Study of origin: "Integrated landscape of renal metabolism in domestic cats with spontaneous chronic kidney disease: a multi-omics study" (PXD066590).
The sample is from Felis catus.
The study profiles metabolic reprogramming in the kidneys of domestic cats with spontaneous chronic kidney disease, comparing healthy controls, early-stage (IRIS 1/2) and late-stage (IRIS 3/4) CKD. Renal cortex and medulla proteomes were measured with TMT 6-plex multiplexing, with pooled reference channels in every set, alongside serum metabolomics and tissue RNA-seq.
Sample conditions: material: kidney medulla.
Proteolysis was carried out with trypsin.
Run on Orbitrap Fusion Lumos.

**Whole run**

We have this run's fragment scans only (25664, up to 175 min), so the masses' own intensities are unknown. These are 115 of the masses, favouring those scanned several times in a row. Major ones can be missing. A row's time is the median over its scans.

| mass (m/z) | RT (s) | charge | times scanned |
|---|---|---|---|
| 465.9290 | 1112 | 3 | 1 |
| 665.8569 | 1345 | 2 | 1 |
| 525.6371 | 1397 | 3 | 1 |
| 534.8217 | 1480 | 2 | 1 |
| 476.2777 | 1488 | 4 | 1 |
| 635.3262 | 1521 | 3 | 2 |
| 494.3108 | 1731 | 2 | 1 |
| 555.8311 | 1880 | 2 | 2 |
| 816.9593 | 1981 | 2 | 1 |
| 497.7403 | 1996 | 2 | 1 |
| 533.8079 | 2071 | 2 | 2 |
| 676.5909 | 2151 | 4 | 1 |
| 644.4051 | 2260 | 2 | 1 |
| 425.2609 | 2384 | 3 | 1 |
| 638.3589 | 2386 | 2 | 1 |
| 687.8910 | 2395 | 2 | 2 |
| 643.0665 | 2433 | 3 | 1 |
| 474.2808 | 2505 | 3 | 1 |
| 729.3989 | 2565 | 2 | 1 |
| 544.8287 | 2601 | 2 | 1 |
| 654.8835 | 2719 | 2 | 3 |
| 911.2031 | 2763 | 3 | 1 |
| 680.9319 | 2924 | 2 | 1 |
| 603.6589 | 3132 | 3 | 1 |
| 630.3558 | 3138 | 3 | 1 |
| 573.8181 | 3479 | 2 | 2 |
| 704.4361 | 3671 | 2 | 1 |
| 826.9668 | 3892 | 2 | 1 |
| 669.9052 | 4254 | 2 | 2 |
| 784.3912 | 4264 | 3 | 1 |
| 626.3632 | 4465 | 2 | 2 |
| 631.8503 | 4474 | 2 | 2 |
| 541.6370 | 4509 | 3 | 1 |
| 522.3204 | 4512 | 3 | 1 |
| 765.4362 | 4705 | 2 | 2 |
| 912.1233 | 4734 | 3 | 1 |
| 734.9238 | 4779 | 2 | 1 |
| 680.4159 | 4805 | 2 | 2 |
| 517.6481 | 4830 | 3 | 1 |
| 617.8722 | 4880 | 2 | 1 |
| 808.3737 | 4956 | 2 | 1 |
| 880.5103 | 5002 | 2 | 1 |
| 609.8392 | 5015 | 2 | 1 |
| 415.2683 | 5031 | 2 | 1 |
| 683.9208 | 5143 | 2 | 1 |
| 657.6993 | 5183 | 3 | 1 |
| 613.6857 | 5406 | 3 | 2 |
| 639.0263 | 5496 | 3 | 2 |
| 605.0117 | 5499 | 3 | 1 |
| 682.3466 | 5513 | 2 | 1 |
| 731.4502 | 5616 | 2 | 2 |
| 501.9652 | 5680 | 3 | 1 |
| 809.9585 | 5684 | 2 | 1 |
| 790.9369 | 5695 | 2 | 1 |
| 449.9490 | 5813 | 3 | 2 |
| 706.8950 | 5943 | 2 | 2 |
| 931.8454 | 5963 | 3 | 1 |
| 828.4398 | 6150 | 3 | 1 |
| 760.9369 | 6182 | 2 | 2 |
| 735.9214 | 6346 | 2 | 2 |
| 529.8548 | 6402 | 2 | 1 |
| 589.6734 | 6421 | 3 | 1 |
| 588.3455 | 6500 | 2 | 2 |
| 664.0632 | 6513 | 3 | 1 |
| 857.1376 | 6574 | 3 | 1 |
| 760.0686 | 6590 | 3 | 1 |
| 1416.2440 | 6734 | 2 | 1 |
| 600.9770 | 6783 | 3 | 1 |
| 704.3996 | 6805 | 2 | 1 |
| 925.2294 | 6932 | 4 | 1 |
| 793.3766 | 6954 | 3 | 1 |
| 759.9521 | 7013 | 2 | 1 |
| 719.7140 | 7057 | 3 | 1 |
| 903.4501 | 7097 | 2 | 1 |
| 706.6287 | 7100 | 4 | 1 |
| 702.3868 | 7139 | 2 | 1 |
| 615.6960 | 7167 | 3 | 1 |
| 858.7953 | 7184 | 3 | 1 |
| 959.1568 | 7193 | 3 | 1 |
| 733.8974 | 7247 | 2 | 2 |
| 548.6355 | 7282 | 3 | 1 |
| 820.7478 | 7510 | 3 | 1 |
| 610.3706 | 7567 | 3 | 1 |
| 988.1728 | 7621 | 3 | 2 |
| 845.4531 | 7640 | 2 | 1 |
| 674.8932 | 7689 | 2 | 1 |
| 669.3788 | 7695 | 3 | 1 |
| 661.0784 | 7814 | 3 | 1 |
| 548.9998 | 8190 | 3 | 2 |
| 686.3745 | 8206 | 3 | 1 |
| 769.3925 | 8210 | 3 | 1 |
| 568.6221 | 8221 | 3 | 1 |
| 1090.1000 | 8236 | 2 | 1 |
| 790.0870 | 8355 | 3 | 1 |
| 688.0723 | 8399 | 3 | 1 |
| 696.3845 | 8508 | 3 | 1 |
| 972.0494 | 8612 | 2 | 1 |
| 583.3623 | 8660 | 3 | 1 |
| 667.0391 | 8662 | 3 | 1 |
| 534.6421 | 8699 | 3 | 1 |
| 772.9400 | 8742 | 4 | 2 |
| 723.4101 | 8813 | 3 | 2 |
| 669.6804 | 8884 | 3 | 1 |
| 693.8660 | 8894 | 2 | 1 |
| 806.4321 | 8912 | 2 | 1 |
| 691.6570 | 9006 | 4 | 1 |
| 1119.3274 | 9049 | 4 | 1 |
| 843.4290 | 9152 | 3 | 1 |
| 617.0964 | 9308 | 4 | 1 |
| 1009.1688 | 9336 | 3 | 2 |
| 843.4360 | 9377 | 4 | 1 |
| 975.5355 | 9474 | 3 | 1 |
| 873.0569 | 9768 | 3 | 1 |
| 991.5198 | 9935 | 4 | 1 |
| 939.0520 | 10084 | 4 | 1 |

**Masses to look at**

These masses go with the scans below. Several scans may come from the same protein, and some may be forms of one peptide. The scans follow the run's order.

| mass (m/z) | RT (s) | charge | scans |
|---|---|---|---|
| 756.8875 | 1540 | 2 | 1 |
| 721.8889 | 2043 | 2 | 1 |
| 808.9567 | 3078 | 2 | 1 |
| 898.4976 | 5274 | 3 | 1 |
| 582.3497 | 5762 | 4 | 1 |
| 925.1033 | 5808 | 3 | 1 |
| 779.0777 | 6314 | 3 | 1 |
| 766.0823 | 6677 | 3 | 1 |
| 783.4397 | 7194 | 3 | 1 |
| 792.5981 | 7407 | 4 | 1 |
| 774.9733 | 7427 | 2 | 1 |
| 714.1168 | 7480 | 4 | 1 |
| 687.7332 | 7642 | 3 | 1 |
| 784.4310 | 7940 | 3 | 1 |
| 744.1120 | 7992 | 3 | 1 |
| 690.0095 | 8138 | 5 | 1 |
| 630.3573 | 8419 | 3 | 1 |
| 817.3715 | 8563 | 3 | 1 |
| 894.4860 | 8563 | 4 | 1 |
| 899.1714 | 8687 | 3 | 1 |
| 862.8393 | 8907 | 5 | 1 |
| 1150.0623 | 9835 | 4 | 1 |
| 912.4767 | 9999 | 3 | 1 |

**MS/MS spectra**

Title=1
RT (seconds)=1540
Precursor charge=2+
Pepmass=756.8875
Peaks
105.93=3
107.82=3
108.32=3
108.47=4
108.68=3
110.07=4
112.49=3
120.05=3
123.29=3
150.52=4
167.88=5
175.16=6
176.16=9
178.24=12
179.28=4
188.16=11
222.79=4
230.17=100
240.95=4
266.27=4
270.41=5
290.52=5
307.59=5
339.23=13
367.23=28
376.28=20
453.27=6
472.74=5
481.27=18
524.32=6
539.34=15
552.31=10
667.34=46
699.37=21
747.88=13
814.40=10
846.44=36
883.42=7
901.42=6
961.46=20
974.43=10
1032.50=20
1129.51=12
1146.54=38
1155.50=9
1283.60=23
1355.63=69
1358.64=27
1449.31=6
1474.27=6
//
Peak annotations:
376.28  y1
539.34  y2
699.37  y3
846.44  y4
961.46  y5
1032.50  y6
1146.54  y7
367.23  b1
481.27  b2
552.31  b3
667.34  b4
814.40  b5
974.43  b6
1129.51  y7-NH3
339.23  a1
453.27  a2
524.32  a3
747.88  prec-H2O^2
110.07  H immonium
230.17  whole tag
Matches: {"[TMT6plex]-HNADFC[Carbamidomethyl]YK[TMT6plex]": "99%"}

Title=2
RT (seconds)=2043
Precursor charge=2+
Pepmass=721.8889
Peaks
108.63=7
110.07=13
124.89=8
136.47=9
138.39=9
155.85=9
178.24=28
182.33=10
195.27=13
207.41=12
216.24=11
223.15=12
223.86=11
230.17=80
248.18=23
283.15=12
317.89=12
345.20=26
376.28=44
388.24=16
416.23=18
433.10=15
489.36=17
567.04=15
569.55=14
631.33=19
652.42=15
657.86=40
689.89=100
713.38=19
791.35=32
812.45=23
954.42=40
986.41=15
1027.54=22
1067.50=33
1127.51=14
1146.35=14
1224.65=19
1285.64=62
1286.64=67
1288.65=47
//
Peak annotations:
376.28  y1
489.36  y2
652.42  y3
812.45  y4
1027.54  y6
345.20  b1
416.23  b2
631.33  b4
791.35  b5
954.42  b6
1067.50  b7
388.24  a2
713.38  prec-NH3^2
230.17  whole tag
Matches: {"[TMT6plex]-DASQC[Carbamidomethyl]YIK[TMT6plex]": "99%"}

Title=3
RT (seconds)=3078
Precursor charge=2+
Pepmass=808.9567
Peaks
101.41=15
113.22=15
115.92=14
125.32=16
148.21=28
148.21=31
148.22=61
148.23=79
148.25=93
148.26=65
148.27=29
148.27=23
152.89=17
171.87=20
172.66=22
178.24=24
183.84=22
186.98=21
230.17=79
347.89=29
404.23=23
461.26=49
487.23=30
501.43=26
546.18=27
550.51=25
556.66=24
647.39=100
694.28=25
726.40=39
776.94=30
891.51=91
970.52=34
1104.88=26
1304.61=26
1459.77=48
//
Peak annotations:
647.39  y4
891.51  y6
404.23  b2
461.26  b3
726.40  b6
970.52  b8
230.17  whole tag
Matches: {"[TMT6plex]-SSGPPAPFPSSK[TMT6plex]": "90%"}

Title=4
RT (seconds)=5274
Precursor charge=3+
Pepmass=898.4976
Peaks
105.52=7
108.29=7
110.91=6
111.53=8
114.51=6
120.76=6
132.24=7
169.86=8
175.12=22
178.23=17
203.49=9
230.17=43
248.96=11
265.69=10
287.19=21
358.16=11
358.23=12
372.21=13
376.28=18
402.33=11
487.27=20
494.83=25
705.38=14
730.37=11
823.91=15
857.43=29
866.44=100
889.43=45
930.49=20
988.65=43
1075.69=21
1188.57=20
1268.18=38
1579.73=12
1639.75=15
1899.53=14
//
Peak annotations:
376.28  y1
988.65  y5
494.83  y5^2
1075.69  y6
358.23  b1
487.27  b2
730.37  b4
930.49  b6
1188.57  b8
358.16  VEE internal
230.17  whole tag
Matches: {"[TMT6plex]-QEWGTVEEVSGSVSPGTK[TMT6plex]K[TMT6plex] with an M+1 precursor": "90%"}

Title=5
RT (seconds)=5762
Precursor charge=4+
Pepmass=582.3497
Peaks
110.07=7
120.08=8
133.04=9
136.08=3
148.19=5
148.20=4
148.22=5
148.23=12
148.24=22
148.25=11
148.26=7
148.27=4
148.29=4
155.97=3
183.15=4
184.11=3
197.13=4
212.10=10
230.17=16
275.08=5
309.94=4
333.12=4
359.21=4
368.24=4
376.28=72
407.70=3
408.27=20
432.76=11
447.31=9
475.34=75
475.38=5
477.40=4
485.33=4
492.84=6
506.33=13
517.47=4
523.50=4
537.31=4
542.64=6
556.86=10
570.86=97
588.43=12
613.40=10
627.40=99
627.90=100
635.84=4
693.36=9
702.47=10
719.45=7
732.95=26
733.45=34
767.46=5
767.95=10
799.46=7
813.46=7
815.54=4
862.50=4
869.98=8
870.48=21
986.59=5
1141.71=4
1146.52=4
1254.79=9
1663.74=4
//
Peak annotations:
376.28  y1
475.34  y2
588.43  y3
702.47  y4
862.50  y5
537.31  y7^2
359.21  b1
815.54  b3
408.27  b3^2
506.33  b5^2
570.86  b6^2
627.40  b7^2
732.95  b9^2
869.98  b11^2
184.11  PN-CO internal
197.13  PV internal
212.10  PN internal
275.08  NC[Carbamidomethyl] internal
133.04  C(cam) immonium
230.17  whole tag
627.90  b7^2 13C
733.45  b9^2 13C
Matches: {"[TMT6plex]-EVK[TMT6plex]PVELPNC[Carbamidomethyl]NLVK[TMT6plex]": "99%"}

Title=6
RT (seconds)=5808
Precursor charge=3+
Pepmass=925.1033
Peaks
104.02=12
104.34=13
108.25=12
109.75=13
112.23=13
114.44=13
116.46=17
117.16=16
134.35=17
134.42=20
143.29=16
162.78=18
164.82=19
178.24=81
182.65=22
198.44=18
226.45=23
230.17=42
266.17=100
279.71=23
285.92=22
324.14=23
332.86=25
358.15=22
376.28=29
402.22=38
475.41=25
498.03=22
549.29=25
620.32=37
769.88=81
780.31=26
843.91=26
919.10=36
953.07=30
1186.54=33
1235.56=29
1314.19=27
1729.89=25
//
Peak annotations:
266.17  y4^2
769.88  y13^2
1186.54  y21^2
402.22  b2
549.29  b3
620.32  b4
1235.56  b10
919.10  prec-H2O^3
230.17  whole tag
Matches: {"[TMT6plex]-GDFATGNNNDNTFSQVSEDLRSR": "60%"}

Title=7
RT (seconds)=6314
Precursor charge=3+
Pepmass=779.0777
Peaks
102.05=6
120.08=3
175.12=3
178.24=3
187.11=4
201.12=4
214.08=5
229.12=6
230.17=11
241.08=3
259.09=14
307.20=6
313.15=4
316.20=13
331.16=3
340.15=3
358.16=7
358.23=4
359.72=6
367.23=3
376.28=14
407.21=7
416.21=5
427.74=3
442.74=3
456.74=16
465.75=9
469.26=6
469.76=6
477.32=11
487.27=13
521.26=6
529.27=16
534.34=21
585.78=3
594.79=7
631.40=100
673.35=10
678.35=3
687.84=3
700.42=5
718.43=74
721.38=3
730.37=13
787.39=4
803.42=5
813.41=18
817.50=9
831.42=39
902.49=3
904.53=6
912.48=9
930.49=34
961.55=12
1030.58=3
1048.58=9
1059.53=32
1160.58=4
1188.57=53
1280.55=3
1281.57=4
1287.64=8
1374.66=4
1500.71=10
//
Peak annotations:
376.28  y1
477.32  y2
534.34  y3
631.40  y4
316.20  y4^2
718.43  y5
359.72  y5^2
817.50  y6
904.53  y7
961.55  y8
1048.58  y9
803.42  y14^2
358.23  b1
487.27  b2
673.35  b3
730.37  b4
831.42  b5
930.49  b6
1059.53  b7
1188.57  b8
1287.64  b9
1374.66  b10
307.20  y4-H2O^2
700.42  y5-H2O
1030.58  y9-H2O
469.26  b2-H2O
813.41  b5-H2O
912.48  b6-H2O
1500.71  b12-H2O
902.49  a6
1160.58  a8
187.11  VS internal
201.12  TV internal
229.12  VE internal
241.08  EE-H2O internal
259.09  EE internal
331.16  VSGS internal
340.15  VEE-H2O internal
358.16  VEE internal
102.05  E immonium
230.17  whole tag
Matches: {"[TMT6plex]-QEWGTVEEVSGSVSPGTK[TMT6plex]": "99%"}

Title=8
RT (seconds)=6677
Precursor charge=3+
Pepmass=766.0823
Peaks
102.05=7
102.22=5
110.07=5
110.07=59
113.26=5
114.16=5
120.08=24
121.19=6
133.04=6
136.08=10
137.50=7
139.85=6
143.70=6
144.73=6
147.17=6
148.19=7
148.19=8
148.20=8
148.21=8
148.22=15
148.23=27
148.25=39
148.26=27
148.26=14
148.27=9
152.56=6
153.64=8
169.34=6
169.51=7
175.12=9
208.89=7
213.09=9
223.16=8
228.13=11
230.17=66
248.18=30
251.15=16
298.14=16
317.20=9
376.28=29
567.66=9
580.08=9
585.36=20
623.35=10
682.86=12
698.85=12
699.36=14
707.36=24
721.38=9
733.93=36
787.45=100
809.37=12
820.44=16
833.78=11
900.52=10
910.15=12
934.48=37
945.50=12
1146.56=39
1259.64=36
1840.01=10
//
Peak annotations:
376.28  y1
787.45  y5
317.20  b1
707.36  b4
820.44  b5
934.48  b6
1146.56  b8
1259.64  b9
698.85  b10^2
298.14  PAE internal
102.05  E immonium
110.07  H immonium
120.08  F immonium
230.17  whole tag
699.36  b10^2 13C
Matches: {"[TMT6plex]-SNFELNPDLHLPAENK[TMT6plex]": "99%"}

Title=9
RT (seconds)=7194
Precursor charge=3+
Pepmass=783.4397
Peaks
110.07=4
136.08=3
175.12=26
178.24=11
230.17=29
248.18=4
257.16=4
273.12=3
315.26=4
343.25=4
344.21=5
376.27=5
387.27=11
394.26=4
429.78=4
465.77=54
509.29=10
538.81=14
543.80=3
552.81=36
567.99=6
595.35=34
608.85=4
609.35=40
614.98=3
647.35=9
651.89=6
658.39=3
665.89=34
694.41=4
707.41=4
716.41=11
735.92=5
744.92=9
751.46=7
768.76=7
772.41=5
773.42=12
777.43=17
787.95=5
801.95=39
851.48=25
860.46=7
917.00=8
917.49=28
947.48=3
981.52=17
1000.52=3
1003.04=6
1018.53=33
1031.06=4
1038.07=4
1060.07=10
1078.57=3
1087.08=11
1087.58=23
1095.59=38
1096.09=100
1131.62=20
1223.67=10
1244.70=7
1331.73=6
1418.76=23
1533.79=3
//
Peak annotations:
175.12  y1
387.27  y3
647.35  y5
860.46  y7
917.49  y8
1018.53  y9
1131.62  y10
1244.70  y11
1331.73  y12
1418.76  y13
1533.79  y14
1003.04  y16^2
344.21  b1
465.77  b4^2
509.29  b5^2
552.81  b6^2
609.35  b7^2
665.89  b8^2
716.41  b9^2
744.92  b10^2
801.95  b11^2
851.48  b12^2
917.00  b13^2
981.52  b14^2
1038.07  b15^2
257.16  y2-NH3
1000.52  y9-H2O
543.80  b6-H2O^2
707.41  b9-H2O^2
735.92  b10-H2O^2
777.43  prec-H2O^3
273.12  TGN internal
230.17  whole tag
Matches: {"[TMT6plex]-NNK[TMT6plex]DSSLLTGNVMELVR": "99%"}

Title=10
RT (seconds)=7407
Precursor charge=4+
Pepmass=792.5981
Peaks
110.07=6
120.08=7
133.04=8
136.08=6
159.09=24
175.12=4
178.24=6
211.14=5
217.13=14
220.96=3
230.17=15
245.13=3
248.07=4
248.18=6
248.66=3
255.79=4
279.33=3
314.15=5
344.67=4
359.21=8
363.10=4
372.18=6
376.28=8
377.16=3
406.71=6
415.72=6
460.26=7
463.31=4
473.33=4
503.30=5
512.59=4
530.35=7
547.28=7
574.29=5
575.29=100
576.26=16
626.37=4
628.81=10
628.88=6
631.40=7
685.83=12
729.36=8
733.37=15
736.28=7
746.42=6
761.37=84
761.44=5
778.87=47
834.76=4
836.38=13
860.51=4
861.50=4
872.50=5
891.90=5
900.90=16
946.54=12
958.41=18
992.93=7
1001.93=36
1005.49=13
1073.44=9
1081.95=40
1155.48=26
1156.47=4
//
Peak annotations:
175.12  y1
576.26  y5
736.28  y6
547.28  y7^2
628.81  y8^2
685.83  y9^2
778.87  y10^2
836.38  y11^2
900.90  y12^2
958.41  y13^2
1001.93  y14^2
1081.95  y15^2
1155.48  y16^2
359.21  b1
460.26  b2
575.29  b3
761.37  b4
1005.49  b6
891.90  y12-H2O^2
992.93  y14-H2O^2
1073.44  y15-NH3^2
733.37  a4
217.13  PF-CO internal
245.13  PF internal
248.07  C[Carbamidomethyl]S internal
363.10  C[Carbamidomethyl]SD internal
120.08  F immonium
133.04  C(cam) immonium
136.08  Y immonium
159.09  W immonium
230.17  whole tag
Matches: {"[TMT6plex]-ETDWPFC[Carbamidomethyl]SDEDWNYK[TMT6plex]C[Carbamidomethyl]PSGC[Carbamidomethyl]R": "99%"}

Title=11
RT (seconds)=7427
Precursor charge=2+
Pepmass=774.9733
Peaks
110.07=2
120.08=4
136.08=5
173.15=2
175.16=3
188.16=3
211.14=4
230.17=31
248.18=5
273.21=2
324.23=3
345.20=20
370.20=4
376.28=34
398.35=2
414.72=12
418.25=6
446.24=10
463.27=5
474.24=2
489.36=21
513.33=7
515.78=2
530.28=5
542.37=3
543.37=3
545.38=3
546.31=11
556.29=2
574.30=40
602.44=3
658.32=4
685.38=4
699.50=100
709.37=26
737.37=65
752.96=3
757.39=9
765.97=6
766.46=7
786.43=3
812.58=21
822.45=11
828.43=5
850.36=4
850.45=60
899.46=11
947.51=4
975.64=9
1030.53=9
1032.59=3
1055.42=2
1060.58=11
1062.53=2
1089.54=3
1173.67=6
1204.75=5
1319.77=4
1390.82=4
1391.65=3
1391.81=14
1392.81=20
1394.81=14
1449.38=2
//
Peak annotations:
376.28  y1
489.36  y2
602.44  y3
699.50  y4
812.58  y5
975.64  y6
1204.75  y8
345.20  b1
446.24  b2
574.30  b3
737.37  b4
850.45  b5
947.51  b6
1060.58  b7
1173.67  b8
556.29  b3-H2O
418.25  a2
546.31  a3
709.37  a4
822.45  a5
1032.59  a7
765.97  prec-H2O^2
766.46  prec-NH3^2
211.14  LP internal
324.23  LPL internal
136.08  Y immonium
230.17  whole tag
Matches: {"[TMT6plex]-DTQYLPLLK[TMT6plex]": "99%"}

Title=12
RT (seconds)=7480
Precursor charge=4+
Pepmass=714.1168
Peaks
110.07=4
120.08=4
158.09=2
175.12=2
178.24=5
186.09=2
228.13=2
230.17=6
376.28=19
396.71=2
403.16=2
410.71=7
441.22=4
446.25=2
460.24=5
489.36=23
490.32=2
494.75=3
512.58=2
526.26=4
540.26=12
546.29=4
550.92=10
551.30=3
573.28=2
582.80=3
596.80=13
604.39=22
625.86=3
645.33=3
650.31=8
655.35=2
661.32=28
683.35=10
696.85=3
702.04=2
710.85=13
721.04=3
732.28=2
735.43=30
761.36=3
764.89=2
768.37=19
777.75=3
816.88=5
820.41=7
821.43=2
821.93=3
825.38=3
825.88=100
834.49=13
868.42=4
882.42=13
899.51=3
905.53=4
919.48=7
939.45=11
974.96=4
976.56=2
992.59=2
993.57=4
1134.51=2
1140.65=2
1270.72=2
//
Peak annotations:
376.28  y1
489.36  y2
604.39  y3
735.43  y4
834.49  y5
905.53  y6
976.56  y7
546.29  b4
683.35  b5
820.41  b6
410.71  b6^2
919.48  b7
460.24  b7^2
540.26  b8^2
596.80  b9^2
661.32  b10^2
441.22  b10^3
710.85  b11^2
768.37  b12^2
512.58  b12^3
825.88  b13^2
550.92  b13^3
882.42  b14^2
939.45  b15^2
974.96  b16^2
650.31  b16^3
816.88  b13-H2O^2
655.35  a5
158.09  NA-CO internal
186.09  NA internal
228.13  IN internal
403.16  C[Carbamidomethyl]IE internal
110.07  H immonium
230.17  whole tag
Matches: {"[TMT6plex]-AGGMHHVC[Carbamidomethyl]IEVDDINAAVMDLK[TMT6plex]": "99%"}

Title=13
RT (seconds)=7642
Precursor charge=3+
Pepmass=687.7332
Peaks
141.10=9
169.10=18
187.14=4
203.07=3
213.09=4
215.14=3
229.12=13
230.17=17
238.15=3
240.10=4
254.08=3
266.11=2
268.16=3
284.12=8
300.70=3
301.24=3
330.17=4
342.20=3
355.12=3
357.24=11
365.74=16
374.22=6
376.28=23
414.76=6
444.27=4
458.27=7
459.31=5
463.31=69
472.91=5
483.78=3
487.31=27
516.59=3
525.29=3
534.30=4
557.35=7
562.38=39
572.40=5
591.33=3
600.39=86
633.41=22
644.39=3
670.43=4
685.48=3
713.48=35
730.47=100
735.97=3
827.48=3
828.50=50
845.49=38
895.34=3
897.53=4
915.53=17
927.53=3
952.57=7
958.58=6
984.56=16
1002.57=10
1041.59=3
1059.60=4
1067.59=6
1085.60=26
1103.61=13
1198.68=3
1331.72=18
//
Peak annotations:
376.28  y1
463.31  y2
562.38  y3
633.41  y4
730.47  y5
365.74  y5^2
845.49  y6
958.58  y7
374.22  b2
487.31  b3
600.39  b4
713.48  b5
828.50  b6
915.53  b7
1002.57  b8
1103.61  b9
1331.72  b11
827.48  y6-H2O
897.53  b7-H2O
984.56  b8-H2O
1085.60  b9-H2O
1198.68  b10-H2O
459.31  a3
572.40  a4
685.48  a5
141.10  PA-CO internal
169.10  PA internal
187.14  TI-CO internal
203.07  DS internal
213.09  DP internal
215.14  TI internal
229.12  ID internal
268.16  PAV internal
284.12  DPA internal
330.17  TID internal
342.20  LID internal
230.17  whole tag
Matches: {"[TMT6plex]-GSLLIDSSTIDPAVSK[TMT6plex]": "99%"}

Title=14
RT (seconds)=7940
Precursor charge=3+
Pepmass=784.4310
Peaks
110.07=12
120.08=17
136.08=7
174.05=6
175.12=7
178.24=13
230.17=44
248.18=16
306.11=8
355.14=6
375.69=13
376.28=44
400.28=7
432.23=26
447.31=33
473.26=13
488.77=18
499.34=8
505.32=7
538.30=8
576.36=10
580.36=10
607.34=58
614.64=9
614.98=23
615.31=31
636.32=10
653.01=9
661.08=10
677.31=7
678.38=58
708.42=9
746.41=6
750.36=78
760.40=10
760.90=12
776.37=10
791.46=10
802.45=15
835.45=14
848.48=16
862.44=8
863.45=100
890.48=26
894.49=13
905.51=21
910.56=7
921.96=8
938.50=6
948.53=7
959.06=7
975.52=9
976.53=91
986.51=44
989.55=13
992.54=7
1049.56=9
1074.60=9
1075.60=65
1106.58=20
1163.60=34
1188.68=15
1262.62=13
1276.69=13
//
Peak annotations:
376.28  y1
447.31  y2
607.34  y3
678.38  y4
791.46  y5
848.48  y6
905.51  y7
992.54  y8
1049.56  y9
1106.58  y10
1163.60  y11
1276.69  y12
473.26  b2
636.32  b3
750.36  b4
863.45  b5
976.53  b6
1075.60  b7
1188.68  b8
835.45  a5
948.53  a6
136.08  Y immonium
230.17  whole tag
Matches: {"[TMT6plex]-QDYNLLVIGGGSGGLAC[Carbamidomethyl]AK[TMT6plex]": "99%"}

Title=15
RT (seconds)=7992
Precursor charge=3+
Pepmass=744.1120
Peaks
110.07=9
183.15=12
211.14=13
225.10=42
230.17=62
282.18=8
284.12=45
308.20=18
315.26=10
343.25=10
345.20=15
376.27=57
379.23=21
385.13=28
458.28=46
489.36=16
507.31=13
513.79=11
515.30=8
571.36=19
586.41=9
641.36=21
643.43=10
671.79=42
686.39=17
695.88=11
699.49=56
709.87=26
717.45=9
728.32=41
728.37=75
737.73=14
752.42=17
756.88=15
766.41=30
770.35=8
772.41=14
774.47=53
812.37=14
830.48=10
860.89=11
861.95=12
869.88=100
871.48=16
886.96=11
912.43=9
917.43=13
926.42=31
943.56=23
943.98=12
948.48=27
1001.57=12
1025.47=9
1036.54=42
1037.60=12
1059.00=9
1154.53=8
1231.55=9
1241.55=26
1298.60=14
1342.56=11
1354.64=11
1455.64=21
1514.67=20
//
Compared with scan 11, the neutral mass is about 681.38 Da heavier. Recurring here: scan 11's b1, y1, y2 and y4.
Peak annotations:
376.27  y1
489.36  y2
699.49  y4
830.48  y12^2
943.56  y14^2
345.20  b1
458.28  b2
571.36  b3
513.79  b7^2
709.87  b10^2
766.41  b11^2
871.48  b13^2
230.17  whole tag
Matches: {"[TMT6plex]-DLLPSRDTQYLPLLK[TMT6plex]": "99%"}

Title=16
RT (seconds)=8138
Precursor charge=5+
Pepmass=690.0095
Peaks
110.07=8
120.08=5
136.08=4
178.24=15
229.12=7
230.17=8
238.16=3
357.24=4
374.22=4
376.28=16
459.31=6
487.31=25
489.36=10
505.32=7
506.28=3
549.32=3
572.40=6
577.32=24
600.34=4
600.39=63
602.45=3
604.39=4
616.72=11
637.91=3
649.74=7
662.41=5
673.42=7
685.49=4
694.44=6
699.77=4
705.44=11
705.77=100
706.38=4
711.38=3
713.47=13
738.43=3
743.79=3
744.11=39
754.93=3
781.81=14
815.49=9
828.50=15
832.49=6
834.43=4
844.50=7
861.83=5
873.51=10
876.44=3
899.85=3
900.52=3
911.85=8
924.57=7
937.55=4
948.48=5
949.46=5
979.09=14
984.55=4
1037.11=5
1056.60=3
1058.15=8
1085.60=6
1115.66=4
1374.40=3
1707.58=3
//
Compared with scan 13, the neutral mass is about 1384.83 Da heavier. Recurring here: scan 13's b2, b3, b4, b5, b6 and y1. Shifted by that mass, divided by the ion's charge: scan 13's y5^2 to 1058.15 (y13^2 here).
Peak annotations:
376.28  y1
505.32  y2
604.39  y3
637.91  y7^2
924.57  y10^2
616.72  y10^3
649.74  y11^3
673.42  y12^3
1058.15  y13^2
705.77  y13^3
1115.66  y14^2
744.11  y14^3
781.81  y15^3
815.49  y16^3
844.50  y17^3
873.51  y18^3
911.85  y19^3
374.22  b2
487.31  b3
600.39  b4
713.47  b5
828.50  b6
984.55  b8-H2O
1085.60  b9-H2O
459.31  a3
572.40  a4
229.12  ID internal
230.17  whole tag
Matches: {"[TMT6plex]-GSLLIDSSTIDPAVSK[TMT6plex]ELAK[TMT6plex]EVEK[TMT6plex]": "99%"}

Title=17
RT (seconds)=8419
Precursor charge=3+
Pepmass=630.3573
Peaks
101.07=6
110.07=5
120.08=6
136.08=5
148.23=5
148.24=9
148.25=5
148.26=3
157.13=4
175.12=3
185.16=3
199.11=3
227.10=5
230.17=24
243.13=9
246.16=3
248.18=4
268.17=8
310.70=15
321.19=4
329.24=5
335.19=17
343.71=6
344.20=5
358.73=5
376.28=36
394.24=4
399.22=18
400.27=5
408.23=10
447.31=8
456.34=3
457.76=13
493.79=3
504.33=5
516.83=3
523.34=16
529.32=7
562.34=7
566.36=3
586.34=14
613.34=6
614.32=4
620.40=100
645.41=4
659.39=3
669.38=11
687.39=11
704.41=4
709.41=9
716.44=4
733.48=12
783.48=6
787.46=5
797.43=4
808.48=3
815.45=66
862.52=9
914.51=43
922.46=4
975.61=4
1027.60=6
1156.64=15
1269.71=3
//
Peak annotations:
376.28  y1
523.34  y2
343.71  y3^2
815.45  y4
408.23  y4^2
914.51  y5
457.76  y5^2
1027.60  y6
329.24  b1
669.38  y3-NH3
335.19  y3-NH3^2
797.43  y4-H2O
399.22  y4-H2O^2
120.08  F immonium
136.08  Y immonium
230.17  whole tag
Matches: {"[TMT6plex]-VTC[Carbamidomethyl]RDLVEYFK[TMT6plex] with an M+1 precursor": "90%"}

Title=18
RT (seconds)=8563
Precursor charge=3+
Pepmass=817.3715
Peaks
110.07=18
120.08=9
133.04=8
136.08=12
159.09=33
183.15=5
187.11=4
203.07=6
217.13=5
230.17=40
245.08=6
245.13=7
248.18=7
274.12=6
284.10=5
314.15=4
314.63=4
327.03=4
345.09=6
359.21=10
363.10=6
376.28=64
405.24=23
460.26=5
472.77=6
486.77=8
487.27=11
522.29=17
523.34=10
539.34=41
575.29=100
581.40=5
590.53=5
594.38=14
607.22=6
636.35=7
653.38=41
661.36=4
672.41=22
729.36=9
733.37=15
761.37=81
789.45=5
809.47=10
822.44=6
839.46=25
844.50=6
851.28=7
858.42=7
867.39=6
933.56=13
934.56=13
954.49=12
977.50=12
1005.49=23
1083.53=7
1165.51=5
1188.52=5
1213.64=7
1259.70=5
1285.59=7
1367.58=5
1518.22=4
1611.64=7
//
Against scan 10, this peptide measures about 717.27 Da lighter. The peaks in common include scan 10's b1, b2, b3, b4 and b6.
Peak annotations:
376.28  y1
539.34  y2
653.38  y3
839.46  y4
954.49  y5
1083.53  y6
1285.59  y8
359.21  b1
460.26  b2
575.29  b3
761.37  b4
858.42  b5
1005.49  b6
1165.51  b7
1367.58  b9
1611.64  b11
636.35  y3-NH3
822.44  y4-NH3
733.37  a4
977.50  a6
203.07  SD internal
217.13  PF-CO internal
245.08  DE internal
245.13  PF internal
345.09  C[Carbamidomethyl]SD-H2O internal
363.10  C[Carbamidomethyl]SD internal
607.22  PFC[Carbamidomethyl]SD internal
120.08  F immonium
133.04  C(cam) immonium
136.08  Y immonium
159.09  W immonium
230.17  whole tag
Matches: {"[TMT6plex]-ETDWPFC[Carbamidomethyl]SDEDWNYK[TMT6plex]": "99%"}
Another precursor seems to contribute: [TMT6plex]-TVLEHYALEDDPLEAFK[TMT6plex], charge 3, m/z 816.77; its peaks: y2 523.34, y3 594.38, b4 672.41, b5 809.47, y6 933.56

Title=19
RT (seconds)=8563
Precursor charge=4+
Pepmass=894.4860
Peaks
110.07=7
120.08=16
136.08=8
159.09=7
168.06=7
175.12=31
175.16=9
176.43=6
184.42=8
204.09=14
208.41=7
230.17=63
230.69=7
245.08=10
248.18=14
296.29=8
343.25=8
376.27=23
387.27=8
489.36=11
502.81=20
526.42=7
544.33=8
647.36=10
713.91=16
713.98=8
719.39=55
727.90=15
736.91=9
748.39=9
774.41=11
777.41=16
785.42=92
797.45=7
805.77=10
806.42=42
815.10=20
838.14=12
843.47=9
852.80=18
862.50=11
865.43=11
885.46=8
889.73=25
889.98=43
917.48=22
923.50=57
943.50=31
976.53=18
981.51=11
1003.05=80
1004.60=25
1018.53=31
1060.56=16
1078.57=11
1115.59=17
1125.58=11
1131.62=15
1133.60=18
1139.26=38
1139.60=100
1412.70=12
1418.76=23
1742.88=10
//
Peak annotations:
175.12  y1
387.27  y3
647.36  y5
917.48  y8
1018.53  y9
1131.62  y10
1418.76  y13
1003.05  y16^2
1060.56  y17^2
923.50  y20^3
544.33  b3
806.42  b5
727.90  b8^2
785.42  b9^2
1078.57  b12^2
719.39  b12^3
748.39  b13^3
777.41  b14^3
815.10  b15^3
852.80  b16^3
943.50  b19^3
976.53  b20^3
889.73  prec-H2O^4
889.98  prec-NH3^4
120.08  F immonium
136.08  Y immonium
230.17  whole tag
Matches: {"[TMT6plex]-NSLFDYQK[TMT6plex]N[Deamidated]NK[TMT6plex]DSSLLTGNVMELVR with an M+1 precursor": "90%"}

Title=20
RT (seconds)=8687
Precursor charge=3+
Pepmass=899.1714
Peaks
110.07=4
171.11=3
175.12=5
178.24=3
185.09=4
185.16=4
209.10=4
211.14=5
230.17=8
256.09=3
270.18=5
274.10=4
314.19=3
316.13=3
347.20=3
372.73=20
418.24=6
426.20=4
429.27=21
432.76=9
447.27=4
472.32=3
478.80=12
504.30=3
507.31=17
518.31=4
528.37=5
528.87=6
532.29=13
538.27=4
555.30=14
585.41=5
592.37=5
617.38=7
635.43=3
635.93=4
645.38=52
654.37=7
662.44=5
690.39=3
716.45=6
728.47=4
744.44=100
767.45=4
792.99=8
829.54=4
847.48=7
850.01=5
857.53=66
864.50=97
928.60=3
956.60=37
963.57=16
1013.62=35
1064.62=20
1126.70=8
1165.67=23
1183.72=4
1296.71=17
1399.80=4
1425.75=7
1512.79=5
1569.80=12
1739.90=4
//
Peak annotations:
175.12  y1
347.20  y3
418.24  y4
555.30  y5
654.37  y6
767.45  y7
864.50  y8
432.76  y8^2
963.57  y9
1064.62  y10
1165.67  y11
1296.71  y12
1425.75  y13
1512.79  y14
1569.80  y15
1739.90  y17
532.29  b4
645.38  b5
744.44  b6
857.53  b7
956.60  b8
1013.62  b9
1126.70  b10
1183.72  b11
1399.80  b13
538.27  y5-NH3
847.48  y8-NH3
504.30  a4
617.38  a5
716.45  a6
829.54  a7
928.60  a8
171.11  GL internal
209.10  HA internal
211.14  PL internal
256.09  GSE-H2O internal
270.18  LVG internal
274.10  GSE internal
447.27  PLVH internal
518.31  PLVHA internal
110.07  H immonium
230.17  whole tag
Matches: {"[TMT6plex]-SGGTLVLVGLGSEMTTVPLVHAATR": "99%"}

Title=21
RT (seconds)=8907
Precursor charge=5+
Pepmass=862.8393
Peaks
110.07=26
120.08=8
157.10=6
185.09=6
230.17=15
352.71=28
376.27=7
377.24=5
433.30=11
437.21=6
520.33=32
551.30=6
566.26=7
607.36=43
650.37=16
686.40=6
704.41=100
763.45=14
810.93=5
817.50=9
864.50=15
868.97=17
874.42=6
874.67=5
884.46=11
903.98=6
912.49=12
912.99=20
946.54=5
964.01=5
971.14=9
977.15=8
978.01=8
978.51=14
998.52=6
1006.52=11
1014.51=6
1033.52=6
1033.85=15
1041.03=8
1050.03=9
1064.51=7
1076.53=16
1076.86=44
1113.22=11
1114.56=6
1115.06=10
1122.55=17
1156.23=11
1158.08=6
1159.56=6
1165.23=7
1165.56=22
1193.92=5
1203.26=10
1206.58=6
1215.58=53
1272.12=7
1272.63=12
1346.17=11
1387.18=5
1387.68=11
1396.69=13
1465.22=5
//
Peak annotations:
376.27  y1
433.30  y2
520.33  y3
607.36  y4
704.41  y5
352.71  y5^2
817.50  y6
946.54  y7
810.93  y13^2
884.46  y14^2
998.52  y16^2
377.24  b1
551.30  b3
650.37  b4
763.45  b5
864.50  b6
868.97  b13^2
912.49  b14^2
978.01  b15^2
1006.52  b16^2
1050.03  b17^2
1114.56  b18^2
1158.08  b19^2
1215.58  b20^2
1272.12  b21^2
1014.51  b25^3
1033.52  b26^3
1076.53  b27^3
1165.23  b29^3
686.40  y5-H2O
903.98  b14-NH3^2
1041.03  b17-H2O^2
1206.58  b20-H2O^2
1387.18  b23-H2O^2
1387.68  b23-NH3^2
157.10  PS-CO internal
185.09  PS internal
437.21  HLGE internal
110.07  H immonium
120.08  F immonium
230.17  whole tag
912.99  b14^2 13C
978.51  b15^2 13C
1033.85  b26^3 13C
1076.86  b27^3 13C
1115.06  b18^2 13C
1165.56  b29^3 13C
1272.63  b21^2 13C
Matches: {"[TMT6plex]-FSSVLTPTLREFESMGSESDIFTHLGEHELPSSGK[TMT6plex]": "99%"}

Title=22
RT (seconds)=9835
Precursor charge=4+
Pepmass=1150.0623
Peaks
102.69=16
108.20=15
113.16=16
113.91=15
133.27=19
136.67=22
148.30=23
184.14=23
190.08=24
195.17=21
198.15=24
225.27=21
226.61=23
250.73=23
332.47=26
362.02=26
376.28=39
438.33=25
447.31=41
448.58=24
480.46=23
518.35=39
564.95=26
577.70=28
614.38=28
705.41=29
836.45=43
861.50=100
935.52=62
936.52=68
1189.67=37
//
Peak annotations:
376.28  y1
447.31  y2
518.35  y3
861.50  y7
705.41  b4
836.45  b5
935.52  b6
936.52  b6 13C
Matches: {"[TMT6plex]-NLTFMVGGVEDEFAAAQELLGC[Carbamidomethyl]M[Oxidation]GSNVVYC[Carbamidomethyl]GAVGTGQAAK[TMT6plex] with an M+1 precursor": "60%"}

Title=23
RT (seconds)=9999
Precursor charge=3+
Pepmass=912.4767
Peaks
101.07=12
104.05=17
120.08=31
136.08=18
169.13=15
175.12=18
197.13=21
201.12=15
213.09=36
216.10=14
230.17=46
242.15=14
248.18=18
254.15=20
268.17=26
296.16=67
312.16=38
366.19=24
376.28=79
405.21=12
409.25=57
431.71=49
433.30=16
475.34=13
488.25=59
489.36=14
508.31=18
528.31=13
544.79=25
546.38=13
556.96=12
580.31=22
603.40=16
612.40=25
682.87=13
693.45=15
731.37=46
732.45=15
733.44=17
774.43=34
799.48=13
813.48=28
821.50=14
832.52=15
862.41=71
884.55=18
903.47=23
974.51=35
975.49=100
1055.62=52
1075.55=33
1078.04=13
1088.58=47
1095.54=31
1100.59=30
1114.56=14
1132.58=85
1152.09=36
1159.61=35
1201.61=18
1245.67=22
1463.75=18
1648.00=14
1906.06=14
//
Peak annotations:
175.12  y1
774.43  y7
903.47  y8
974.51  y9
1075.55  y10
1132.58  y11
1245.67  y12
1463.75  y14
731.37  b4
862.41  b5
975.49  b6
1088.58  b7
1159.61  b8
1114.56  y11-H2O
104.05  M immonium
230.17  whole tag
Matches: {"[TMT6plex]-IC[Carbamidomethyl]NNMLLAISMIGTAEAMNLGIR": "99%"}

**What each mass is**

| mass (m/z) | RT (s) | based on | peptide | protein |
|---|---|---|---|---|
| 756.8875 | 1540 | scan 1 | [TMT6plex]-HNADFC[Carbamidomethyl]YK[TMT6plex] | SORD |
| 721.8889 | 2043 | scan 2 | [TMT6plex]-DASQC[Carbamidomethyl]YIK[TMT6plex] | TXNRD2 |
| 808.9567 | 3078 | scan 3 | [TMT6plex]-SSGPPAPFPSSK[TMT6plex] | OGDHL |
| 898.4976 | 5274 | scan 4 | [TMT6plex]-QEWGTVEEVSGSVSPGTK[TMT6plex]K[TMT6plex] with an M+1 precursor | FGA |
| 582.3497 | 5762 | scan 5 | [TMT6plex]-EVK[TMT6plex]PVELPNC[Carbamidomethyl]NLVK[TMT6plex] | PON1 |
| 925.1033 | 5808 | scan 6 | [TMT6plex]-GDFATGNNNDNTFSQVSEDLRSR (uncertain) | FGA, if the peptide is right |
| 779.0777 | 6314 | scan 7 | [TMT6plex]-QEWGTVEEVSGSVSPGTK[TMT6plex] | FGA |
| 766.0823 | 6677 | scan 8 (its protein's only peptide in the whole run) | [TMT6plex]-SNFELNPDLHLPAENK[TMT6plex] | NRDC (rests on one peptide) |
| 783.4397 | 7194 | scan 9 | [TMT6plex]-NNK[TMT6plex]DSSLLTGNVMELVR | FGA |
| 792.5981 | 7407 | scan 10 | [TMT6plex]-ETDWPFC[Carbamidomethyl]SDEDWNYK[TMT6plex]C[Carbamidomethyl]PSGC[Carbamidomethyl]R | FGA |
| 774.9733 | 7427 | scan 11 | [TMT6plex]-DTQYLPLLK[TMT6plex] | FGA |
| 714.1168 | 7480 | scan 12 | [TMT6plex]-AGGMHHVC[Carbamidomethyl]IEVDDINAAVMDLK[TMT6plex] | MCEE |
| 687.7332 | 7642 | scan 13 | [TMT6plex]-GSLLIDSSTIDPAVSK[TMT6plex] | HIBADH |
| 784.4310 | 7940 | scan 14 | [TMT6plex]-QDYNLLVIGGGSGGLAC[Carbamidomethyl]AK[TMT6plex] | TXNRD2 |
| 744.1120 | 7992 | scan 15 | [TMT6plex]-DLLPSRDTQYLPLLK[TMT6plex] | FGA |
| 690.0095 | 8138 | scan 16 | [TMT6plex]-GSLLIDSSTIDPAVSK[TMT6plex]ELAK[TMT6plex]EVEK[TMT6plex] | HIBADH |
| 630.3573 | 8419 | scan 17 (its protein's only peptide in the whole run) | [TMT6plex]-VTC[Carbamidomethyl]RDLVEYFK[TMT6plex] with an M+1 precursor | ATL2 (rests on one peptide) |
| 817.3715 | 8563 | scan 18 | [TMT6plex]-ETDWPFC[Carbamidomethyl]SDEDWNYK[TMT6plex] | FGA |
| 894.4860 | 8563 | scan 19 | [TMT6plex]-NSLFDYQK[TMT6plex]N[Deamidated]NK[TMT6plex]DSSLLTGNVMELVR with an M+1 precursor | FGA |
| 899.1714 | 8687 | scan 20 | [TMT6plex]-SGGTLVLVGLGSEMTTVPLVHAATR | SORD |
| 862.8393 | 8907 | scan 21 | [TMT6plex]-FSSVLTPTLREFESMGSESDIFTHLGEHELPSSGK[TMT6plex] | FGA |
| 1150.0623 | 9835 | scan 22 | [TMT6plex]-NLTFMVGGVEDEFAAAQELLGC[Carbamidomethyl]M[Oxidation]GSNVVYC[Carbamidomethyl]GAVGTGQAAK[TMT6plex] with an M+1 precursor (uncertain) | HIBADH, if the peptide is right |
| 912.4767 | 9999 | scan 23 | [TMT6plex]-IC[Carbamidomethyl]NNMLLAISMIGTAEAMNLGIR | HIBADH |

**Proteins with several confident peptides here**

- Scans 1 and 20: 2 peptides of Sorbitol dehydrogenase (SORD, A0ABI8A7R5). These scans cover residues 134-141 and 265-289 of its 356 residues.
- Scans 2 and 14: 2 peptides of thioredoxin-disulfide reductase (NADPH) (TXNRD2, A0ABI7ZHH9). These scans cover residues 14-32 and 418-425 of its 498 residues.
- Scans 4, 7, 9, 10, 11, 15, 18, 19 and 21: 9 peptides of Fibrinogen alpha chain (FGA, A0ABI7Z0H7). These scans cover residues 49-69, 90-114, 211-225, 452-470 and 568-602 of its 901 residues. Scan 6 may belong here too.
- Scans 13, 16 and 23: 3 peptides of 3-hydroxyisobutyrate dehydrogenase (HIBADH, A0ABI7XB76). These scans cover residues 126-149 and 210-232 of its 336 residues. Scan 22 may belong here too.